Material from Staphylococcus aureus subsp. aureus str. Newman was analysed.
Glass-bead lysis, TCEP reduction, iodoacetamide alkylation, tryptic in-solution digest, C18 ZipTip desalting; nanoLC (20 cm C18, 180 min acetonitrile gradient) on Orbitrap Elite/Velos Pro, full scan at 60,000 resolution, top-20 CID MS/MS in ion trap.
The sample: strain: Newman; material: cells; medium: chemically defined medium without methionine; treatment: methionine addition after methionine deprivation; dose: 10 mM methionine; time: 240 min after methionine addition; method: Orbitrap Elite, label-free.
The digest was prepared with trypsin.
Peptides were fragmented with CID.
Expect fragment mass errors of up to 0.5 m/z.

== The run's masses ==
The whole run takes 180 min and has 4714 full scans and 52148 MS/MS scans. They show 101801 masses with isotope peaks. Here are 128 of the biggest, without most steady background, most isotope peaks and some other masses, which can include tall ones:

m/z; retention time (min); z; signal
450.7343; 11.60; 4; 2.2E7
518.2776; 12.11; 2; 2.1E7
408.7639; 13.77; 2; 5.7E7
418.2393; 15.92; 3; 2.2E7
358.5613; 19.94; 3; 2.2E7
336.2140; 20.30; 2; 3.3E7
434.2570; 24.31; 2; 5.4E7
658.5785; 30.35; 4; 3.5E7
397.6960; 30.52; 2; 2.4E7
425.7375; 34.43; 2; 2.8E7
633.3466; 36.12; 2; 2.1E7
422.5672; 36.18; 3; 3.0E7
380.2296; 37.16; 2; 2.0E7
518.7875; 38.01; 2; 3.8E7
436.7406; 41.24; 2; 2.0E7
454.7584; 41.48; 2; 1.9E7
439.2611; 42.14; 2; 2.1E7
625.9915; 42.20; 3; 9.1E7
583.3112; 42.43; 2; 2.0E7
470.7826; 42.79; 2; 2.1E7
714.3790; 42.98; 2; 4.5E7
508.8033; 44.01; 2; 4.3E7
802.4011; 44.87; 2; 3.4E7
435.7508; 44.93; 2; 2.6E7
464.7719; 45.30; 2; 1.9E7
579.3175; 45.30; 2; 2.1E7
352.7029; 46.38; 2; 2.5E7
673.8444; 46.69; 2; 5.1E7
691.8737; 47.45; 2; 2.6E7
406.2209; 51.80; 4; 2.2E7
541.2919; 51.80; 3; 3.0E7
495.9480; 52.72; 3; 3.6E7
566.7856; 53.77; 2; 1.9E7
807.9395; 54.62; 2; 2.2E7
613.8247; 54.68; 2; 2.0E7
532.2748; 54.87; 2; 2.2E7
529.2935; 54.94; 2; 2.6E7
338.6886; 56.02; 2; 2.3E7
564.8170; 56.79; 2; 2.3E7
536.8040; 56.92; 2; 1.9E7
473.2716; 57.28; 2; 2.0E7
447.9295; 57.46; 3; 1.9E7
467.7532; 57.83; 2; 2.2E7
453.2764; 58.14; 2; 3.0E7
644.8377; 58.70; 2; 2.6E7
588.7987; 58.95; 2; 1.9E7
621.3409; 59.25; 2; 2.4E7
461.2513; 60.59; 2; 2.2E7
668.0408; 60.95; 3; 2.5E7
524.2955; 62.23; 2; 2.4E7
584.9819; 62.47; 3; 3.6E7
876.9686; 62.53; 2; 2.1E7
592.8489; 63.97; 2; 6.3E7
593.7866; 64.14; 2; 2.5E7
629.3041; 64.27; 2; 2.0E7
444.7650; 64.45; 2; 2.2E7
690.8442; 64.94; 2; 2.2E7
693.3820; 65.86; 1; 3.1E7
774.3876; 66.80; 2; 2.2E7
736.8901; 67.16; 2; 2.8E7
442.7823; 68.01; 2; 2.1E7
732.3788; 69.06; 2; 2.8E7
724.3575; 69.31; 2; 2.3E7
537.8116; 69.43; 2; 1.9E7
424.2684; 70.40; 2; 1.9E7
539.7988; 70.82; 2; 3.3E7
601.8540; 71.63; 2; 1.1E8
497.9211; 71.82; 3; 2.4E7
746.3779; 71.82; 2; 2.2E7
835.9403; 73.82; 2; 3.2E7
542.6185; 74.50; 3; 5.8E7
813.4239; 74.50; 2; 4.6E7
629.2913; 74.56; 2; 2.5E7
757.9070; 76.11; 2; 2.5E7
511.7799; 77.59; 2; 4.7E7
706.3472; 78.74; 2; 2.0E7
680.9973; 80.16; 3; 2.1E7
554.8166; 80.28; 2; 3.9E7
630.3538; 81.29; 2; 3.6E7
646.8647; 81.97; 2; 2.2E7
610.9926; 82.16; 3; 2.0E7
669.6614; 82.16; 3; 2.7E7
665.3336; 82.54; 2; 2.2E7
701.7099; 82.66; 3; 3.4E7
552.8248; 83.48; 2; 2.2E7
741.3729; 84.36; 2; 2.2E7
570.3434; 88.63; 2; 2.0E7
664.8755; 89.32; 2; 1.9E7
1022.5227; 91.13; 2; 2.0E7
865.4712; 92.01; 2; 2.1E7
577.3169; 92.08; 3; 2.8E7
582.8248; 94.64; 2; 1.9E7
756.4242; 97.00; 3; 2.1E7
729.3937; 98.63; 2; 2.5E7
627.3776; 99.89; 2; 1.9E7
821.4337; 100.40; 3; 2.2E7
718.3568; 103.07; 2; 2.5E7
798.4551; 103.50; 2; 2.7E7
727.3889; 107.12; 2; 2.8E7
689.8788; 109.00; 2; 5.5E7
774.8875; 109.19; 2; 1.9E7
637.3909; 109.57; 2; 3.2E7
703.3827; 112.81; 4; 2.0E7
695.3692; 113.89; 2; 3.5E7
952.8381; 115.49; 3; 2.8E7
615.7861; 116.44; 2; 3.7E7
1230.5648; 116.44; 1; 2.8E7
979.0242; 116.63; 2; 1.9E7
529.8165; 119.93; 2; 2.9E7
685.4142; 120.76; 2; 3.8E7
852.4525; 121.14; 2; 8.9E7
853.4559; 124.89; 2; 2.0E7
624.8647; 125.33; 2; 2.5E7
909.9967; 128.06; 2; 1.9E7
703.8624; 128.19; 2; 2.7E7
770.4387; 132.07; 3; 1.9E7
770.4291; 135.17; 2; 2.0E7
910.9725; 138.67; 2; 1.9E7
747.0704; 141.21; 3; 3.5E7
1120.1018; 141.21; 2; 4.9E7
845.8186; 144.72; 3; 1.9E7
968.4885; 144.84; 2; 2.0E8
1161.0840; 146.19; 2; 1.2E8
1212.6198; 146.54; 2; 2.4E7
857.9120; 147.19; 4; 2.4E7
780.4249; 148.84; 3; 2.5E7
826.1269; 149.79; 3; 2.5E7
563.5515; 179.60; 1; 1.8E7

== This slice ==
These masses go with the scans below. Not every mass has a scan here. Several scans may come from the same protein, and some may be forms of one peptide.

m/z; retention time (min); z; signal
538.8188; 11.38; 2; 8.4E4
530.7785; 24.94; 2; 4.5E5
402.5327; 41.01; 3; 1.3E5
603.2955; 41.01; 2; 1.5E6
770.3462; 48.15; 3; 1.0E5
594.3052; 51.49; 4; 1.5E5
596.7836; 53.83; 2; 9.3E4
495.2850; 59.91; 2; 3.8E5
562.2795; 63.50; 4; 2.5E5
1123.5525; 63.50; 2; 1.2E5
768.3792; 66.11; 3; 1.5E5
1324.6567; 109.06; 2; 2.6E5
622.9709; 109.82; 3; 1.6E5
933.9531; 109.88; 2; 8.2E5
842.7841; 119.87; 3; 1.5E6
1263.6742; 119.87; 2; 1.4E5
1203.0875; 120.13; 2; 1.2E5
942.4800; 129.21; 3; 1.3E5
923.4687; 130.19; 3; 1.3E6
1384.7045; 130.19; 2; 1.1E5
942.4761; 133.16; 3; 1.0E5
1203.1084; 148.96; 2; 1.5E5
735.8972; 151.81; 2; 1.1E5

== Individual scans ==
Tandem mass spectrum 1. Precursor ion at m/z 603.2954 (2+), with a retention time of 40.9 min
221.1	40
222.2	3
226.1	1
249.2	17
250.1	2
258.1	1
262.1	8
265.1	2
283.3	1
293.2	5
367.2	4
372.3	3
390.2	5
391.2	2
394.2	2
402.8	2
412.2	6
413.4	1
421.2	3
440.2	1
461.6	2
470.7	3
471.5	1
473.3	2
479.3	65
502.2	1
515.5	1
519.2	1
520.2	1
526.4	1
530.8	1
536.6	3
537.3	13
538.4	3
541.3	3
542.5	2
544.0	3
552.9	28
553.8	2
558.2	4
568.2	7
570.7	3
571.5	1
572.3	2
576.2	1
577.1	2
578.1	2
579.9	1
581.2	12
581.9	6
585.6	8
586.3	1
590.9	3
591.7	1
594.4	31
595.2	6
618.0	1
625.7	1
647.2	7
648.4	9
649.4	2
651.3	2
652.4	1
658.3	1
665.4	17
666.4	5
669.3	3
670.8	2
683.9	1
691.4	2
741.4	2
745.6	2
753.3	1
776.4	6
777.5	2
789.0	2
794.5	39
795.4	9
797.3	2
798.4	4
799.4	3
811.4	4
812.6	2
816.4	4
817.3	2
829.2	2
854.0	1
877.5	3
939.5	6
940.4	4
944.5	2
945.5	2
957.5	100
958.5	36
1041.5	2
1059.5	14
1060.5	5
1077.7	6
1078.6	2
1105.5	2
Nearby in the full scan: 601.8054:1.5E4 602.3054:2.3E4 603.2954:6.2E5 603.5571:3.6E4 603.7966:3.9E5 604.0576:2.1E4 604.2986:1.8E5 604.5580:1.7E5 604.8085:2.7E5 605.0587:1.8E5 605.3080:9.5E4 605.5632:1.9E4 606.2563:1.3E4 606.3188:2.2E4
Fragment annotation: y2+ 262.1, y3+ 390.2, y4+ 537.3, y5+ 665.4, y6+ 794.5, y7+ 957.5, y7++ 479.3, y8++ 552.9, b2+ 249.2, b3+ 412.2, b4+ 541.3, b5+ 669.3, b6+ 816.4, b7+ 944.5, b8+ 1059.5, y3-H2O+ 372.3, y5-NH3+ 648.4, y6-H2O+ 776.4, y7-H2O+ 939.5, b6-H2O+ 798.4, a2+ 221.1, p-H2O++ 594.4, y3+ isotope 391.2, y4+ isotope 538.4, y5-NH3+ isotope 649.4, y5+ isotope 666.4, y6-H2O+ isotope 777.5, y6+ isotope 795.4, b6+ isotope 817.3, y7+ isotope 958.5, b8+ isotope 1060.5
Sequence: TFYEQFKDK
Estimated confidence: 0.99
Source protein: Xanthine phosphoribosyltransferase (xpt, A6QE68)

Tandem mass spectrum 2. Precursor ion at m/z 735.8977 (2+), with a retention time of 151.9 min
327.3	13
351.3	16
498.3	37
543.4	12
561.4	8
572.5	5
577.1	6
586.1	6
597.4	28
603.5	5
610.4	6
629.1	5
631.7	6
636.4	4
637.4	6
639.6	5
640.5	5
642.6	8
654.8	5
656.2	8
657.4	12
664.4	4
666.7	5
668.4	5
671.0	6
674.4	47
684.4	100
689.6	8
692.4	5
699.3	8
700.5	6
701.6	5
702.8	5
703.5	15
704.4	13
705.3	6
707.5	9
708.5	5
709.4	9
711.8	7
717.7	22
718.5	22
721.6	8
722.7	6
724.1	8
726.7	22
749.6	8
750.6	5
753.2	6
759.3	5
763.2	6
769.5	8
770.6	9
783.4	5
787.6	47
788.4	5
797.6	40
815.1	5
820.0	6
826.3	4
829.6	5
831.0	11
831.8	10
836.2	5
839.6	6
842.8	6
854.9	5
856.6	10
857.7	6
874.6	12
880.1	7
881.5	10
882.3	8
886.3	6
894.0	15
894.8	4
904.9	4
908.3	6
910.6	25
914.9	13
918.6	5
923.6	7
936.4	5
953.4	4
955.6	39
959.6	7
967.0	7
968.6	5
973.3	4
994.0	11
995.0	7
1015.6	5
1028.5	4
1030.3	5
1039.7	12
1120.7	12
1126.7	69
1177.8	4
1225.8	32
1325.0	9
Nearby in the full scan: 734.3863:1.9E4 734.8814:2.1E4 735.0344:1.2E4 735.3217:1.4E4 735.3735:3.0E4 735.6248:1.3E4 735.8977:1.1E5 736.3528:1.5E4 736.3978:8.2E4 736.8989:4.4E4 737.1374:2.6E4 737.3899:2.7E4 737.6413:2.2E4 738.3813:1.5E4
Fragment annotation: y3+ 351.3, y4+ 498.3, y5+ 597.4, y6+ 684.4, y7+ 797.6, y8+ 910.6, y9+ 1039.7, y10+ 1126.7, y11+ 1225.8, b5+ 561.4, b6+ 674.4, b7+ 787.6, b8+ 874.6, b10+ 1120.7, b3-H2O+ 327.3, b5-H2O+ 543.4, b7-H2O+ 769.5, b9-H2O+ 955.6, b7+ isotope 788.4
Sequence: [Carbamidomethyl]-STVSELLSVFGFK
Estimated confidence: 0.45
Source protein: Dephospho-CoA kinase (coaE, P63830), if the peptide is right

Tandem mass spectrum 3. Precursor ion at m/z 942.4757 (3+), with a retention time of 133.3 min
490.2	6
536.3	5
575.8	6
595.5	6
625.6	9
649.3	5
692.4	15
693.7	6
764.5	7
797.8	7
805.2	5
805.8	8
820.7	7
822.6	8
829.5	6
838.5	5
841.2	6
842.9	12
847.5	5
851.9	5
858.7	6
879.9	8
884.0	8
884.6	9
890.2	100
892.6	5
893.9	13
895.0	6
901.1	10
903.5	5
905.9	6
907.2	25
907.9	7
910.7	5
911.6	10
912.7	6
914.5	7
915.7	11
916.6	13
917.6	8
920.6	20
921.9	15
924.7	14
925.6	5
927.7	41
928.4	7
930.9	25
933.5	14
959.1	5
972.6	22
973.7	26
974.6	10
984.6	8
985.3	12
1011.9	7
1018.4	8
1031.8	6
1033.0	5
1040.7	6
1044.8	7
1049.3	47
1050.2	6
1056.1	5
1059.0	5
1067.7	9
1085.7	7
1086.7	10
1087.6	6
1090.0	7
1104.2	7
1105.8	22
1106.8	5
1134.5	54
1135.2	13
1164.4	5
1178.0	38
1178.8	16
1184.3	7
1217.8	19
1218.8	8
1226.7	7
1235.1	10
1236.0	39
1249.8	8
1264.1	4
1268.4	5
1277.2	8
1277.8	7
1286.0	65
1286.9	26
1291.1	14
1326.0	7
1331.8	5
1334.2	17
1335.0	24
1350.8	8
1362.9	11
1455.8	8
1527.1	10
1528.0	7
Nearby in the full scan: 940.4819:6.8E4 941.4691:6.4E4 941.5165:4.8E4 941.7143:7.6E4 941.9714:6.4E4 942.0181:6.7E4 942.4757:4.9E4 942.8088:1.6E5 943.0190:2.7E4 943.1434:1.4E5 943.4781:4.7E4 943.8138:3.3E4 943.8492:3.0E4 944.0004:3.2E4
Fragment annotation: y5+ 595.5, y6+ 692.4, y8+ 920.6, y11++ 625.6, y12+ 1362.9, y15++ 838.5, y17++ 984.6, y18++ 1049.3, y19++ 1105.8, y20++ 1134.5, y21++ 1178.0, y22++ 1235.1, y23++ 1286.0, y24++ 1334.2, b12+ 1350.8, b19++ 1067.7, b23++ 1291.1, y8-NH3+ 903.5
Sequence: [Carbamidomethyl]-TPTDSGLEEYAEILSNKDIPFTTVK
Estimated confidence: 0.65
Source protein: Uncharacterized protein (NWMN_1324, A0A0H3KGE4), if the peptide is right

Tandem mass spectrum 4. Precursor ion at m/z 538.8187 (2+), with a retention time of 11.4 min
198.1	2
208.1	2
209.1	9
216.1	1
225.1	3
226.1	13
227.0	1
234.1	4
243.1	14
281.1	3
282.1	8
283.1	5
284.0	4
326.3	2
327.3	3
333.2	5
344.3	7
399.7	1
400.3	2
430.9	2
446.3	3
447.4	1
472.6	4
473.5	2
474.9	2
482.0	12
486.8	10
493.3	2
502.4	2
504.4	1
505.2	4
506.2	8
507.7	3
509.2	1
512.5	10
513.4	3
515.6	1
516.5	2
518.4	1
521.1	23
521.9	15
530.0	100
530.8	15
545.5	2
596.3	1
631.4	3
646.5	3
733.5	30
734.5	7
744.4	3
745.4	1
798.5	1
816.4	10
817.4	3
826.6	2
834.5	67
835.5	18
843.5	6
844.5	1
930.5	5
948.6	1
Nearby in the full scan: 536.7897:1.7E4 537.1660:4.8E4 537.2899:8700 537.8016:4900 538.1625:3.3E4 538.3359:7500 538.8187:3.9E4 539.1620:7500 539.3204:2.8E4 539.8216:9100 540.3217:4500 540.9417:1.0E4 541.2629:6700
Fragment annotation: y2+ 234.1, y3+ 333.2, y4+ 446.3, y6+ 646.5, y7+ 733.5, y8+ 834.5, y9++ 482.0, b2+ 243.1, b3+ 344.3, b6+ 631.4, b7+ 744.4, b8+ 843.5, b9+ 930.5, y8-H2O+ 816.4, b2-H2O+ 225.1, b2-NH3+ 226.1, b3-NH3+ 327.3, p-H2O++ 530.0, p-NH3++ 530.8, y7+ isotope 734.5, b7+ isotope 745.4, y8+ isotope 835.5, b8+ isotope 844.5
Sequence: NKTSTVIVSK
Estimated confidence: 0.99
Source protein: Xanthine phosphoribosyltransferase (xpt, A6QE68)

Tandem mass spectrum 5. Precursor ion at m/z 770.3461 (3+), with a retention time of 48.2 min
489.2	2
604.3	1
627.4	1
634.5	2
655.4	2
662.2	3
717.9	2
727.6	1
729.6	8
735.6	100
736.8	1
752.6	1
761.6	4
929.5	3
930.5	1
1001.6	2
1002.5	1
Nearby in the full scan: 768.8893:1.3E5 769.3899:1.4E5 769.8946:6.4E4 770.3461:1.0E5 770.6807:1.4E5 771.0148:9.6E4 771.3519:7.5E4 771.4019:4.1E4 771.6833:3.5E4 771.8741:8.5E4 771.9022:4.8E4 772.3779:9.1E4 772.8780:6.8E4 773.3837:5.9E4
Fragment annotation: none made
Sequence: no confident match

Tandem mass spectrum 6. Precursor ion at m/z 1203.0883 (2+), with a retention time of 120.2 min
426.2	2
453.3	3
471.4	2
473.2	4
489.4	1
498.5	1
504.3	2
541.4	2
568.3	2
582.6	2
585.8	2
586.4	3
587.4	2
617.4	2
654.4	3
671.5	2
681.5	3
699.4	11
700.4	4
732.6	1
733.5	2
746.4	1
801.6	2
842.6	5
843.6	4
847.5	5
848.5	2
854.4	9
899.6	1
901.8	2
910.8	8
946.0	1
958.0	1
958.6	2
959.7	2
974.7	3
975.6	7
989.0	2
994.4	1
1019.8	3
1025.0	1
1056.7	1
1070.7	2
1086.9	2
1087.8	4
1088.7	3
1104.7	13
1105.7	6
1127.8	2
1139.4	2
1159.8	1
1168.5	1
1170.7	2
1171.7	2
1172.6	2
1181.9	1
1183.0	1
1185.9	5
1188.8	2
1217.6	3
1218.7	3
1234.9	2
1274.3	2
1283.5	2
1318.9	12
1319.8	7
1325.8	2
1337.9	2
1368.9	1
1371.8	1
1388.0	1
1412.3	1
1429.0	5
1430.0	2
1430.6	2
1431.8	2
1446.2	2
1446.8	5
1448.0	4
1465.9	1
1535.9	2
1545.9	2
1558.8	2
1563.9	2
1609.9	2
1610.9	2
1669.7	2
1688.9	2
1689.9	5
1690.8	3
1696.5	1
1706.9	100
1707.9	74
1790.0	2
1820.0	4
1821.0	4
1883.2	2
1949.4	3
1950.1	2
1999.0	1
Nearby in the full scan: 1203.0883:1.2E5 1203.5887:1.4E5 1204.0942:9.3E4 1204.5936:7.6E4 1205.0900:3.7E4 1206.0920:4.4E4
Fragment annotation: y4+ 504.3, y5+ 617.4, y7+ 847.5, y8+ 975.6, y9+ 1104.7, y10+ 1217.6, y11+ 1318.9, y12+ 1446.8, y13+ 1609.9, y14+ 1706.9, y14++ 854.4, y15+ 1820.0, y15++ 910.8, b5+ 586.4, b6+ 699.4, b9+ 1087.8, b10+ 1188.8, b13+ 1558.8, y14-H2O+ 1688.9, y14-NH3+ 1689.9, b5-H2O+ 568.3, b6-H2O+ 681.5, b10-H2O+ 1170.7, b10-NH3+ 1171.7, a6+ 671.5, b5+ isotope 587.4, b6+ isotope 700.4, y7+ isotope 848.5, b9+ isotope 1088.7, y9+ isotope 1105.7, b10-NH3+ isotope 1172.6, y11+ isotope 1319.8, y12+ isotope 1448.0, y13+ isotope 1610.9, y14-NH3+ isotope 1690.8, y14+ isotope 1707.9, y15+ isotope 1821.0
Sequence: LDEVEIPYQTLEQDDIESIR
Estimated confidence: 0.99
Source protein: Uncharacterized protein (NWMN_1324, A0A0H3KGE4)

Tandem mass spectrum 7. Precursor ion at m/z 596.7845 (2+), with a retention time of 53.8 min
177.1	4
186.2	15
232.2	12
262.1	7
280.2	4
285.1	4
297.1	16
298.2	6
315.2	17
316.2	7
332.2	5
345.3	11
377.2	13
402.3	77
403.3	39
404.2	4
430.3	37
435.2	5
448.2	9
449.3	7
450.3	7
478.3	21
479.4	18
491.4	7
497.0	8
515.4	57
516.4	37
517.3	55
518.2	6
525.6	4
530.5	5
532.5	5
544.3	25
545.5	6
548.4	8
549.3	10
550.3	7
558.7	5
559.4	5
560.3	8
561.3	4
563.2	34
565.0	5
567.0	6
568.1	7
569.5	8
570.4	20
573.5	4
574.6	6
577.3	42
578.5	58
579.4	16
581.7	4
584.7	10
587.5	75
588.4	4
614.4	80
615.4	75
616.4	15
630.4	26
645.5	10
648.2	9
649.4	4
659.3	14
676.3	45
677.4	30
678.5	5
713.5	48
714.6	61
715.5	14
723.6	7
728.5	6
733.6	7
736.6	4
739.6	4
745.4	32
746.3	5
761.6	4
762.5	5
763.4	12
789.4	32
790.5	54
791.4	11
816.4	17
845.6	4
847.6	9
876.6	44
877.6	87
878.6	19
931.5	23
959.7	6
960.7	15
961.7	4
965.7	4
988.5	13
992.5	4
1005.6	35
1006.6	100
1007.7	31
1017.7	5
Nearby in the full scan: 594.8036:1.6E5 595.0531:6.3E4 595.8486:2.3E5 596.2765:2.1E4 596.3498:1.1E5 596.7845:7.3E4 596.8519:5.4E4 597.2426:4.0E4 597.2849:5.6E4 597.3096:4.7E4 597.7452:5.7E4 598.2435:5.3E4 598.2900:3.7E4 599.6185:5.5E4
Fragment annotation: y4+ 430.3, y5+ 517.3, y6+ 630.4, y7+ 745.4, y8+ 816.4, y9+ 931.5, y10+ 988.5, b2+ 262.1, b3+ 377.2, b4+ 448.2, b5+ 563.2, b6+ 676.3, b7+ 763.4, y3-H2O+ 315.2, y7-NH3+ 728.5, a1+ 177.1, p-H2O++ 587.5, y5+ isotope 518.2, y7+ isotope 746.3
Sequence: [Carbamidomethyl]-FGDADISPGTR
Estimated confidence: 0.85
Source protein: Uncharacterized protein (NWMN_1324, A0A0H3KGE4)

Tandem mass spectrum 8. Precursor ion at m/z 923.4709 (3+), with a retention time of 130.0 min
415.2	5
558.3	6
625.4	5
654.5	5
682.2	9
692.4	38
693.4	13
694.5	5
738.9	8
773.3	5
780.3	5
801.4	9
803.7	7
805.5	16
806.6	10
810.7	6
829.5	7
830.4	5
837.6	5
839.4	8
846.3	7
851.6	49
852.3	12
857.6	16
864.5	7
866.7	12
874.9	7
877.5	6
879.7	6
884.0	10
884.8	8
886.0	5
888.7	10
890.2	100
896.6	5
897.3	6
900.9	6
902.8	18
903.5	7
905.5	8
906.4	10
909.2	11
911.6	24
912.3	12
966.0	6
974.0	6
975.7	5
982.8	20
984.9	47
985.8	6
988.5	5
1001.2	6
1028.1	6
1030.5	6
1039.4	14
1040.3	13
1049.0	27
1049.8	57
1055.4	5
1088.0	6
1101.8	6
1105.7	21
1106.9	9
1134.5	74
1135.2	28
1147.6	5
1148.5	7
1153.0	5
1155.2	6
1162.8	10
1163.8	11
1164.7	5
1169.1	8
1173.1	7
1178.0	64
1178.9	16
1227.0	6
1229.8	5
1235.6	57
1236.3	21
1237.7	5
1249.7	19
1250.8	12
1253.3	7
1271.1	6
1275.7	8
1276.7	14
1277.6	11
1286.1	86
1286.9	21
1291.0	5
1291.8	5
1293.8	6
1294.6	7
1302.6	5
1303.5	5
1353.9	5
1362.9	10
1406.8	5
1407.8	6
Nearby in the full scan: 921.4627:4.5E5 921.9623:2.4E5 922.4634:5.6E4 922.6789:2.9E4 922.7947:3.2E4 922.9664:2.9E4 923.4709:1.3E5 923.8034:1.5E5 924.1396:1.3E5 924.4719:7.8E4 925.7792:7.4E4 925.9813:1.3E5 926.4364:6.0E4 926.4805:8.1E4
Fragment annotation: y6+ 692.4, y7+ 805.5, y10+ 1162.8, y11+ 1249.7, y12+ 1362.9, y12++ 682.2, y17++ 984.9, y18++ 1049.0, y19++ 1105.7, y20++ 1134.5, y21++ 1178.0, y22++ 1235.6, y23++ 1286.1, y23+++ 857.6, y24+++ 890.2, b4+ 415.2, b8+ 801.4, b13+ 1406.8, b18++ 982.8, b19++ 1039.4, y23-H2O++ 1276.7, y6+ isotope 693.4, y7+ isotope 806.6, y11+ isotope 1250.8
Sequence: TPTDSGLEEYAEILSNKDIPFTTVK
Estimated confidence: 0.99
Source protein: Uncharacterized protein (NWMN_1324, A0A0H3KGE4)

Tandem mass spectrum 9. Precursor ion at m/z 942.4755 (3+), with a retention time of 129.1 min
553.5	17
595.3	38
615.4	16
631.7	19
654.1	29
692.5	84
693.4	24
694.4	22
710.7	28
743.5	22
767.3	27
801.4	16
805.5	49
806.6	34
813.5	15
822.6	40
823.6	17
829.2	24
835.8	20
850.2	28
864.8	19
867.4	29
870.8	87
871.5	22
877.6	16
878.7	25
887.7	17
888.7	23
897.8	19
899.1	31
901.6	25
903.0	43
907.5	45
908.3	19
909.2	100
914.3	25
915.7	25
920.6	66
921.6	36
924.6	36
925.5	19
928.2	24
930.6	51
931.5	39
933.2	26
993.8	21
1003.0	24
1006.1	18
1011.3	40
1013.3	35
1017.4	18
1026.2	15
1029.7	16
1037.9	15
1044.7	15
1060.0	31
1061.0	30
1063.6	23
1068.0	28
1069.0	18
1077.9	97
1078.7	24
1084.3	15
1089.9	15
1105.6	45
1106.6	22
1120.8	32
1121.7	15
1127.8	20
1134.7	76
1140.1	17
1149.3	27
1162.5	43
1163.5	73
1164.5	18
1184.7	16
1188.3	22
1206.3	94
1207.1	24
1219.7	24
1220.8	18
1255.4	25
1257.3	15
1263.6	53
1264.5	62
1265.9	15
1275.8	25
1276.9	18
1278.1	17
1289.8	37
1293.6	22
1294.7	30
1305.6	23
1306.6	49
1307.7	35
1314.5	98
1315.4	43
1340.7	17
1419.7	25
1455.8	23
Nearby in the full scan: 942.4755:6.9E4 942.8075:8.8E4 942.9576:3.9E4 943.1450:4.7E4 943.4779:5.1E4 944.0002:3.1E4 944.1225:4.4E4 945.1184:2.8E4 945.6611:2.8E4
Relative to scan 8, the neutral mass is about 57.01 Da heavier. Recurring here: scan 8's b8+, y6+ and y7+. Shifted by that mass, divided by the ion's charge: that scan's b18++ to 1011.3, y10+ to 1219.7, y11+ to 1306.6, y12+ to 1419.7, y12++ to 710.7.
Fragment annotation: y5+ 595.3, y6+ 692.5, y7+ 805.5, y8+ 920.6, y9+ 1105.6, y9++ 553.5, y10+ 1219.7, y11+ 1306.6, y12+ 1419.7, y12++ 710.7, y17++ 1013.3, y18++ 1077.9, y20++ 1162.5, y21++ 1206.3, y22++ 1263.6, y23++ 1314.5, b8+ 801.4, b12+ 1293.6, b18++ 1011.3, y6+ isotope 693.4, y8+ isotope 921.6, y9+ isotope 1106.6, y10+ isotope 1220.8, y11+ isotope 1307.7
Sequence: TPTDSGLEEYAEILSNK[Carbamidomethyl]DIPFTTVK
Estimated confidence: 0.60
Could also be: TPTDSGLEEYAEILSNKD[Carbamidomethyl]IPFTTVK (0.15)
Source protein: Uncharacterized protein (NWMN_1324, A0A0H3KGE4), if the peptide is right

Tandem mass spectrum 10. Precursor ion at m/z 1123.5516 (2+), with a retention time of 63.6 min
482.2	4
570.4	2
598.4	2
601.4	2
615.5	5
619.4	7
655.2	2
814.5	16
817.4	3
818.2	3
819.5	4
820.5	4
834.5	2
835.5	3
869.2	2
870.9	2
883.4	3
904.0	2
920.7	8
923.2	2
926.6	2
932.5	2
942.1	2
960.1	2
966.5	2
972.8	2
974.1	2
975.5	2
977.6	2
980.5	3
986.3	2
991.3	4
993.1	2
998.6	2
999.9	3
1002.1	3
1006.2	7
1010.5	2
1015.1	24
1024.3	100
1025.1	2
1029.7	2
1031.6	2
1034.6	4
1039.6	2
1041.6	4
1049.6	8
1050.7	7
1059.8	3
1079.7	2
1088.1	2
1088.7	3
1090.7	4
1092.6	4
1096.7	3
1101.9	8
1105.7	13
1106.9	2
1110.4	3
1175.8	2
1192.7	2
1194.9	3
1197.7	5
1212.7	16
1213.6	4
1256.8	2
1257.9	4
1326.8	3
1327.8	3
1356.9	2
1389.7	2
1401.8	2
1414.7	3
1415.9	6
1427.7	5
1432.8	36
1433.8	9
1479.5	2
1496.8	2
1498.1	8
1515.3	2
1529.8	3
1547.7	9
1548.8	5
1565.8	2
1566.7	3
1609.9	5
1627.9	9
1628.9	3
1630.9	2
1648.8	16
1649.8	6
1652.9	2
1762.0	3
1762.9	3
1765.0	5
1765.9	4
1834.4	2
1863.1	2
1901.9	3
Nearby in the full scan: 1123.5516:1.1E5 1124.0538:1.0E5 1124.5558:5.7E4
Fragment annotation: y5+ 619.4, y7+ 819.5, y8+ 920.7, y9+ 1049.6, y10+ 1212.7, y12+ 1432.8, y13+ 1547.7, y14+ 1648.8, y15+ 1762.0, y18++ 1024.3, b8+ 814.5, b10+ 1034.6, b11+ 1197.7, b12+ 1326.8, b13+ 1427.7, b15+ 1627.9, b16+ 1765.0, y5-H2O+ 601.4, y12-H2O+ 1414.7, y13-H2O+ 1529.8, y14-H2O+ 1630.9, y18-H2O++ 1015.1, b14-H2O+ 1496.8, b15-H2O+ 1609.9, y9+ isotope 1050.7, y10+ isotope 1213.6, b12+ isotope 1327.8, y12+ isotope 1433.8, y13+ isotope 1548.8, b15+ isotope 1628.9, y14+ isotope 1649.8, y15+ isotope 1762.9, b16+ isotope 1765.9
Sequence: AKPSTLTDGYYETSIHSFTK
Estimated confidence: 0.99
Source protein: Xanthine phosphoribosyltransferase (xpt, A6QE68)

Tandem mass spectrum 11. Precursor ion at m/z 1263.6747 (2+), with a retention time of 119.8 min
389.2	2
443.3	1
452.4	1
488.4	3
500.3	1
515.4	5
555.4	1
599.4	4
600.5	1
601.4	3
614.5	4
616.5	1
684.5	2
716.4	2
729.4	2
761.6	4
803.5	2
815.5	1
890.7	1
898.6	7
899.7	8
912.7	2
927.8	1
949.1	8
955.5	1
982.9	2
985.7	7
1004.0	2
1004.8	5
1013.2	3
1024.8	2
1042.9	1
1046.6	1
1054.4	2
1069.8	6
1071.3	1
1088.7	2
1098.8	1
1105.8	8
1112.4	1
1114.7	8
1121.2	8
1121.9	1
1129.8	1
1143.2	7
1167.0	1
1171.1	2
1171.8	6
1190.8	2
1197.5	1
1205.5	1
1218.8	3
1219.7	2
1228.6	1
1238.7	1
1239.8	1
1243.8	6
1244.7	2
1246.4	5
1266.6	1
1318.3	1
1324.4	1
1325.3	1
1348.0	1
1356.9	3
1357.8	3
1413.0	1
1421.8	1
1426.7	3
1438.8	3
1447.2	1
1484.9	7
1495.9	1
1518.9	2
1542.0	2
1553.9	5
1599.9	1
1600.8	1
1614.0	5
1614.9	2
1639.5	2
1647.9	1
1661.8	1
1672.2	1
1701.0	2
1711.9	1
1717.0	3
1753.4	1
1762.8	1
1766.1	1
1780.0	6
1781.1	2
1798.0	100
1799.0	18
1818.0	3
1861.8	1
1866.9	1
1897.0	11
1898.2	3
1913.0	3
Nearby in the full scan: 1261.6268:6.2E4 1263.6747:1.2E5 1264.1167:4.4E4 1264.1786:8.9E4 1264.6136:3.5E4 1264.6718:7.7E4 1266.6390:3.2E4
Fragment annotation: y5+ 515.4, y6+ 614.5, y7+ 761.6, y8+ 898.6, y9+ 985.7, y10+ 1114.7, y11+ 1243.8, y12+ 1356.9, y13+ 1484.9, y14+ 1614.0, y15+ 1701.0, y16+ 1798.0, y16++ 899.7, y17+ 1897.0, y17++ 949.1, y18++ 1013.2, y19++ 1069.8, y20++ 1143.2, b6+ 729.4, b16+ 1913.0, y16-H2O+ 1780.0, y11+ isotope 1244.7, y12+ isotope 1357.8, y14+ isotope 1614.9, y16+ isotope 1799.0, y17+ isotope 1898.2
Sequence: LQFIQVPSEQLEESHFVGIGLR
Estimated confidence: 0.99
Source protein: Uncharacterized protein (NWMN_1324, A0A0H3KGE4)

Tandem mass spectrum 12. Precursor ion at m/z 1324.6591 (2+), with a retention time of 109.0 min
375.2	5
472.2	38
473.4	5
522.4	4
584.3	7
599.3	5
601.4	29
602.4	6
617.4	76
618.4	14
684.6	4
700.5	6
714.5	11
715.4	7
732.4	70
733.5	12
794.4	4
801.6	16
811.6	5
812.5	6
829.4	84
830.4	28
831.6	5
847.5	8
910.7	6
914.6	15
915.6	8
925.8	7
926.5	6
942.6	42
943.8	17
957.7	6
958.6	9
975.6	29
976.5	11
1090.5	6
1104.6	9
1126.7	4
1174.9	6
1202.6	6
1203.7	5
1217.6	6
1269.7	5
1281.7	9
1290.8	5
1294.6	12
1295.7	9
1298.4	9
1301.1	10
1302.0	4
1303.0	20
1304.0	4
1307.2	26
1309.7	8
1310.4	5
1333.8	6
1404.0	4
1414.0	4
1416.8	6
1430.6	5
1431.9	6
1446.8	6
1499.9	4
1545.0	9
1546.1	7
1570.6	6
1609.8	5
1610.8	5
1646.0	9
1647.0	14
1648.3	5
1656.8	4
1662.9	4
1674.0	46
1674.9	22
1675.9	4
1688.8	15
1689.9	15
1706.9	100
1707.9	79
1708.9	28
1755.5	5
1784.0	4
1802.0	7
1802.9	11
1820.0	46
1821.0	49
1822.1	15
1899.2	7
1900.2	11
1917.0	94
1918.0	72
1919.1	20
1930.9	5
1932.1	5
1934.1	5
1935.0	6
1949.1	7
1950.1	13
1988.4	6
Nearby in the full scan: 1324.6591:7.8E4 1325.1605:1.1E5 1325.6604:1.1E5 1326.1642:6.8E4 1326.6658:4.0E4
Compared with scan 6, this peptide measures about 243.14 Da heavier. The peaks in common include scan 6's y8+, y9+, y10+, y12+, y13+, y14+, y15+ and y15++. Moved by the same mass: scan 6's b5+ to 829.4 (b7+ here), b6+ to 942.6 (b8+ here), b10+ to 1431.9 (b12+ here).
Fragment annotation: y3+ 375.2, y5+ 617.4, y6+ 732.4, y7+ 847.5, y8+ 975.6, y9+ 1104.6, y10+ 1217.6, y12+ 1446.8, y13+ 1609.8, y14+ 1706.9, y15+ 1820.0, y15++ 910.7, y16+ 1949.1, b4+ 472.2, b5+ 601.4, b6+ 700.5, b7+ 829.4, b8+ 942.6, b10+ 1202.6, b12+ 1431.9, b13+ 1545.0, b14+ 1674.0, b16+ 1917.0, y6-H2O+ 714.5, y8-NH3+ 958.6, y14-H2O+ 1688.8, y15-NH3+ 1802.9, b5-NH3+ 584.3, b7-H2O+ 811.6, b7-NH3+ 812.5, b15-H2O+ 1784.0, a7+ 801.6, a8+ 914.6, b4+ isotope 473.4, b5+ isotope 602.4, y5+ isotope 618.4, y6+ isotope 733.5, b8+ isotope 943.8, y8+ isotope 976.5, b10+ isotope 1203.7, b13+ isotope 1546.1, y13+ isotope 1610.8, b14+ isotope 1674.9, y14+ isotope 1707.9, y15+ isotope 1821.0, b16+ isotope 1918.0
Sequence: SRLDEVEIPYQTLEQDDIESIR
Estimated confidence: 0.99
Source protein: Uncharacterized protein (NWMN_1324, A0A0H3KGE4)

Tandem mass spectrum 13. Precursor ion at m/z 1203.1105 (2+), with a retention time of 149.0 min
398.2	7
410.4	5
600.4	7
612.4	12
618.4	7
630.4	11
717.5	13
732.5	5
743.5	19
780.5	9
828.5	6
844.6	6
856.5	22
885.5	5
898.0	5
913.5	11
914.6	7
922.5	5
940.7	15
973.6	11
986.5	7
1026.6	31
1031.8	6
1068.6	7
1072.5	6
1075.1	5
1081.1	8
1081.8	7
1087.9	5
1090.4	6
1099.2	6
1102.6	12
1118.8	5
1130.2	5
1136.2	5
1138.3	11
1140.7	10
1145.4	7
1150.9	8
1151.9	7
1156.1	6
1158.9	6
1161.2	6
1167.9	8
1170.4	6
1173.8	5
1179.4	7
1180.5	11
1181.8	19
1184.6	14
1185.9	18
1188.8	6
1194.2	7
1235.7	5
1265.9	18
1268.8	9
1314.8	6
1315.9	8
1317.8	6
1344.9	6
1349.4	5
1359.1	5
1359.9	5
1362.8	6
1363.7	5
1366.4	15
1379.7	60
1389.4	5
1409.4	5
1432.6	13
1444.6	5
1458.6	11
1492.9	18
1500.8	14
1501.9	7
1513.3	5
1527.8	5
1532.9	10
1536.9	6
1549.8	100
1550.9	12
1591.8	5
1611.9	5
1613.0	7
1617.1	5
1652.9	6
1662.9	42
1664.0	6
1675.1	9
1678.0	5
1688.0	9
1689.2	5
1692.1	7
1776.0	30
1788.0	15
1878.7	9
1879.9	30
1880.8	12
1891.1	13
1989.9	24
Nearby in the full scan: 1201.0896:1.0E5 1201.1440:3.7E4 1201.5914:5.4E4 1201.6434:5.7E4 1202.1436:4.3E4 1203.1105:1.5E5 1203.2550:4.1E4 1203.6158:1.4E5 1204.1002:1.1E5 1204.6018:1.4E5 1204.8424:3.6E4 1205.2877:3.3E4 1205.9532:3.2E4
Fragment annotation: y5+ 618.4, y7+ 844.6, y8+ 973.6, y9+ 1102.6, y10+ 1265.9, y11+ 1379.7, y12+ 1492.9, y13+ 1549.8, y14+ 1662.9, y15+ 1776.0, y16+ 1891.1, b5+ 630.4, b6+ 743.5, b7+ 856.5, b8+ 913.5, b9+ 1026.6, b10+ 1140.7, b12+ 1432.6, b15+ 1788.0, y5-H2O+ 600.4, y11-NH3+ 1362.8, y13-NH3+ 1532.9, b3-H2O+ 398.2, b5-H2O+ 612.4, a7+ 828.5, a8+ 885.5, p-H2O++ 1194.2, b8+ isotope 914.6, y11-NH3+ isotope 1363.7, y13+ isotope 1550.9, y14+ isotope 1664.0
Sequence: HFMVDILGLNYEELLENSIR
Estimated confidence: 0.99
Source protein: Uncharacterized protein (NWMN_1324, A0A0H3KGE4)

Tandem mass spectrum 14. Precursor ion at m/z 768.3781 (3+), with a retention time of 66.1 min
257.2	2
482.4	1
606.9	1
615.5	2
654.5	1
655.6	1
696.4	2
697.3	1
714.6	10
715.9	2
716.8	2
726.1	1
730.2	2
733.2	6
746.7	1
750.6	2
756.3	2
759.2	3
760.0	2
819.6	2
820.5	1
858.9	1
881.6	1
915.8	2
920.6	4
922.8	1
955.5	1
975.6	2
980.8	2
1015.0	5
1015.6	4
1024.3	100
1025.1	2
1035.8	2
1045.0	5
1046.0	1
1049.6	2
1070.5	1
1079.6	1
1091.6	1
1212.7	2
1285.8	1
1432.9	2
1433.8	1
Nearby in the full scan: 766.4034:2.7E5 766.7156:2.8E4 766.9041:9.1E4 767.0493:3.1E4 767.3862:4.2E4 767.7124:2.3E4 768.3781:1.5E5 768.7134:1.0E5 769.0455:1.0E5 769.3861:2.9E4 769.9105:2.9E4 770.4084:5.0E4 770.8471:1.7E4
Against scan 10, this peptide measures about 57.02 Da heavier. The peaks in common include that scan's y8+, y10+ and y18++. Shifted by that mass: scan 10's b10+ to 1091.6.
Fragment annotation: y8+ 920.6, y10+ 1212.7, y18++ 1024.3, b2+ 257.2, b10+ 1091.6, y6-H2O+ 714.6, y18-H2O++ 1015.0
Sequence: [Carbamidomethyl]-AKPSTLTDGYYETSIHSFTK
Estimated confidence: 0.60
Could also be: AK[Carbamidomethyl]PSTLTDGYYETSIHSFTK (0.15)
Source protein: Xanthine phosphoribosyltransferase (xpt, A6QE68), if the peptide is right

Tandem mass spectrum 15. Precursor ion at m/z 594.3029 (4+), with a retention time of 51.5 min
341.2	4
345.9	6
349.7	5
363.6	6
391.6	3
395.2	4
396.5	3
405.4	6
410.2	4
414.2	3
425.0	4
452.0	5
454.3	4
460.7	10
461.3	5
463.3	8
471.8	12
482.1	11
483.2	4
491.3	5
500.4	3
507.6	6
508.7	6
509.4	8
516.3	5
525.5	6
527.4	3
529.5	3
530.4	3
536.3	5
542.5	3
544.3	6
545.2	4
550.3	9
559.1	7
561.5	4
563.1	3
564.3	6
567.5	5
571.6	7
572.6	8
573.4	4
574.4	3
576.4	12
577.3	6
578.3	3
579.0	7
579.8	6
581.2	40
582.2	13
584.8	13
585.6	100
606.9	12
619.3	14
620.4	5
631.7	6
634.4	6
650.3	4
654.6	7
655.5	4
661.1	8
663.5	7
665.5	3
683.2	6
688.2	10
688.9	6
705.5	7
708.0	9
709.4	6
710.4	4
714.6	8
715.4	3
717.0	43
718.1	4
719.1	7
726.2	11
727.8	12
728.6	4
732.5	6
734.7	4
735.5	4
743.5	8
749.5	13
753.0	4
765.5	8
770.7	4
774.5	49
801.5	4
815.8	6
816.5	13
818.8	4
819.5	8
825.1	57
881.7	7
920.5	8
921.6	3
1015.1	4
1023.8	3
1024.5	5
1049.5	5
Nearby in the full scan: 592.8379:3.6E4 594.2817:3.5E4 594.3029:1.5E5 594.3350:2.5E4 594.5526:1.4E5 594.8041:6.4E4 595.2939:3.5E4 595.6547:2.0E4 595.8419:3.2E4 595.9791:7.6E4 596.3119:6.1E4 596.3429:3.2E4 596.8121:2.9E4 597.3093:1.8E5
Relative to scan 10, this peptide measures about 128.09 Da heavier. Shared peaks include that scan's y5+, y7+, y8+ and y9+.
Fragment annotation: y3+ 395.2, y4+ 482.1, y5+ 619.3, y7+ 819.5, y8+ 920.5, y8++ 460.7, y9+ 1049.5, y10++ 606.9, y11++ 688.2, y12++ 717.0, y13++ 774.5, y14++ 825.1, y14+++ 550.3, y20+++ 749.5, b9++ 471.8, b13++ 727.8, y12-H2O++ 708.0, y13-H2O++ 765.5, b20+++ or y20-H2O+++ 743.5, y4+ isotope 483.2, y5+ isotope 620.4, y8+ isotope 921.6
Sequence: KAKPSTLTDGYYETSIHSFTK
Estimated confidence: 0.99
Source protein: Xanthine phosphoribosyltransferase (xpt, A6QE68)

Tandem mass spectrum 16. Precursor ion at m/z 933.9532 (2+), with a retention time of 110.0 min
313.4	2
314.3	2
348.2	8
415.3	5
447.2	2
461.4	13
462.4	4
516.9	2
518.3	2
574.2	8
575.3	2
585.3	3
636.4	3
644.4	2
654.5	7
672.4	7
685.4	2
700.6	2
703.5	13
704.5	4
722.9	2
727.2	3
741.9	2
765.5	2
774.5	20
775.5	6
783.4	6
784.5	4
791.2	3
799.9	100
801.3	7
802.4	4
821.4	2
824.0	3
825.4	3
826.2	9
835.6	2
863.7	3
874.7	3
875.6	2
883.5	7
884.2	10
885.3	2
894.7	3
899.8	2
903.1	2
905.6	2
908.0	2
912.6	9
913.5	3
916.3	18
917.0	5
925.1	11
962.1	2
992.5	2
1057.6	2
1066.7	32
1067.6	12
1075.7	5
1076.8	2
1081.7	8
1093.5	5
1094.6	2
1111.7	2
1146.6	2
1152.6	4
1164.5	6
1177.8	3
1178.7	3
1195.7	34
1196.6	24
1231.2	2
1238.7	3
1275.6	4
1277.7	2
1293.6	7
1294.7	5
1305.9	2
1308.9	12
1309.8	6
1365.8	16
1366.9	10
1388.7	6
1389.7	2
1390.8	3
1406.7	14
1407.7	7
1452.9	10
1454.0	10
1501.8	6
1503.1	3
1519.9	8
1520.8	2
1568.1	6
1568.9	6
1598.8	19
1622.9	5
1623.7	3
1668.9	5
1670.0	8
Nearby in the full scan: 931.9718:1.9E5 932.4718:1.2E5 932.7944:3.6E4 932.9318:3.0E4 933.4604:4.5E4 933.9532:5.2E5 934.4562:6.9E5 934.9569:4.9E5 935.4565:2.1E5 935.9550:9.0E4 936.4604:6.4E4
Compared with scan 8, this peptide measures about 901.50 Da lighter. The peaks in common include scan 8's b4+ and b13+. Shifted by that mass: that scan's y11+ to 348.2 (y3+ here), y12+ to 461.4 (y4+ here).
Fragment annotation: y3+ 348.2, y4+ 461.4, y6+ 703.5, y7+ 774.5, y9+ 1066.7, y10+ 1195.7, y11+ 1308.9, y12+ 1365.8, y13+ 1452.9, y15+ 1668.9, b4+ 415.3, b7+ 672.4, b10+ 1093.5, b11+ 1164.5, b12+ 1293.6, b13+ 1406.7, b14+ 1519.9, y15-H2O++ 826.2, b7-H2O+ 654.5, b8-H2O+ 783.4, b9-H2O+ 912.6, b10-H2O+ 1075.7, b11-H2O+ 1146.6, b12-H2O+ 1275.6, b13-H2O+ 1388.7, b14-H2O+ 1501.8, p-H2O++ 925.1, y4+ isotope 462.4, y6+ isotope 704.5, y7+ isotope 775.5, b9-H2O+ isotope 913.5, y9+ isotope 1067.6, b10-H2O+ isotope 1076.8, b10+ isotope 1094.6, y10+ isotope 1196.6, b12+ isotope 1294.7, y11+ isotope 1309.8, y12+ isotope 1366.9, b13-H2O+ isotope 1389.7, b13+ isotope 1407.7, y13+ isotope 1454.0, b14+ isotope 1520.8
Sequence: TPTDSGLEEYAEILSNK
Estimated confidence: 0.99
Source protein: Uncharacterized protein (NWMN_1324, A0A0H3KGE4)

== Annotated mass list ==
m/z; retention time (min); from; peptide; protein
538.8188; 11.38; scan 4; NKTSTVIVSK; xpt
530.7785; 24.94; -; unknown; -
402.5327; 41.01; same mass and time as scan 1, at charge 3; TFYEQFKDK; xpt
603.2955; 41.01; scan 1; TFYEQFKDK; xpt
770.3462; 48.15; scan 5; unknown; -
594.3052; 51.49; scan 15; KAKPSTLTDGYYETSIHSFTK; xpt
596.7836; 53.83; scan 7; [Carbamidomethyl]-FGDADISPGTR; Uncharacterized protein (A0A0H3KGE4)
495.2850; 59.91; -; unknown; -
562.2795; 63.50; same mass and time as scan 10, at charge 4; AKPSTLTDGYYETSIHSFTK; xpt
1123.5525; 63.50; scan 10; AKPSTLTDGYYETSIHSFTK; xpt
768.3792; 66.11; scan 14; [Carbamidomethyl]-AKPSTLTDGYYETSIHSFTK (uncertain); xpt, if the peptide is right
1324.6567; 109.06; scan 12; SRLDEVEIPYQTLEQDDIESIR; Uncharacterized protein (A0A0H3KGE4)
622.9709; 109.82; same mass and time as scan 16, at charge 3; TPTDSGLEEYAEILSNK; Uncharacterized protein (A0A0H3KGE4)
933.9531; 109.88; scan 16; TPTDSGLEEYAEILSNK; Uncharacterized protein (A0A0H3KGE4)
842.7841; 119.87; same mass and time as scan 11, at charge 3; LQFIQVPSEQLEESHFVGIGLR; Uncharacterized protein (A0A0H3KGE4)
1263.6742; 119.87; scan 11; LQFIQVPSEQLEESHFVGIGLR; Uncharacterized protein (A0A0H3KGE4)
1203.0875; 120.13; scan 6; LDEVEIPYQTLEQDDIESIR; Uncharacterized protein (A0A0H3KGE4)
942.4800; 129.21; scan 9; TPTDSGLEEYAEILSNK[Carbamidomethyl]DIPFTTVK (uncertain); Uncharacterized protein (A0A0H3KGE4), if the peptide is right
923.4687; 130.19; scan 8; TPTDSGLEEYAEILSNKDIPFTTVK; Uncharacterized protein (A0A0H3KGE4)
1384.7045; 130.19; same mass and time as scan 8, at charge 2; TPTDSGLEEYAEILSNKDIPFTTVK; Uncharacterized protein (A0A0H3KGE4)
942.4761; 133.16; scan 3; [Carbamidomethyl]-TPTDSGLEEYAEILSNKDIPFTTVK (uncertain); Uncharacterized protein (A0A0H3KGE4), if the peptide is right
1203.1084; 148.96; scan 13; HFMVDILGLNYEELLENSIR; Uncharacterized protein (A0A0H3KGE4)
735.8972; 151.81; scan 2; [Carbamidomethyl]-STVSELLSVFGFK (only a guess); coaE, if the peptide is right

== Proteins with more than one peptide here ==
- Scans 1, 4, 10 and 15: 4 peptides of Xanthine phosphoribosyltransferase (xpt, A6QE68). These scans cover residues 41-49 and 81-111 of its 192 residues. Scan 14 may belong here too.
- Scans 6, 7, 8, 11, 12, 13 and 16: 7 peptides of Uncharacterized protein (NWMN_1324, A0A0H3KGE4). These scans cover residues 19-96 and 233-254 of its 269 residues. Scans 3 and 9 may belong here too.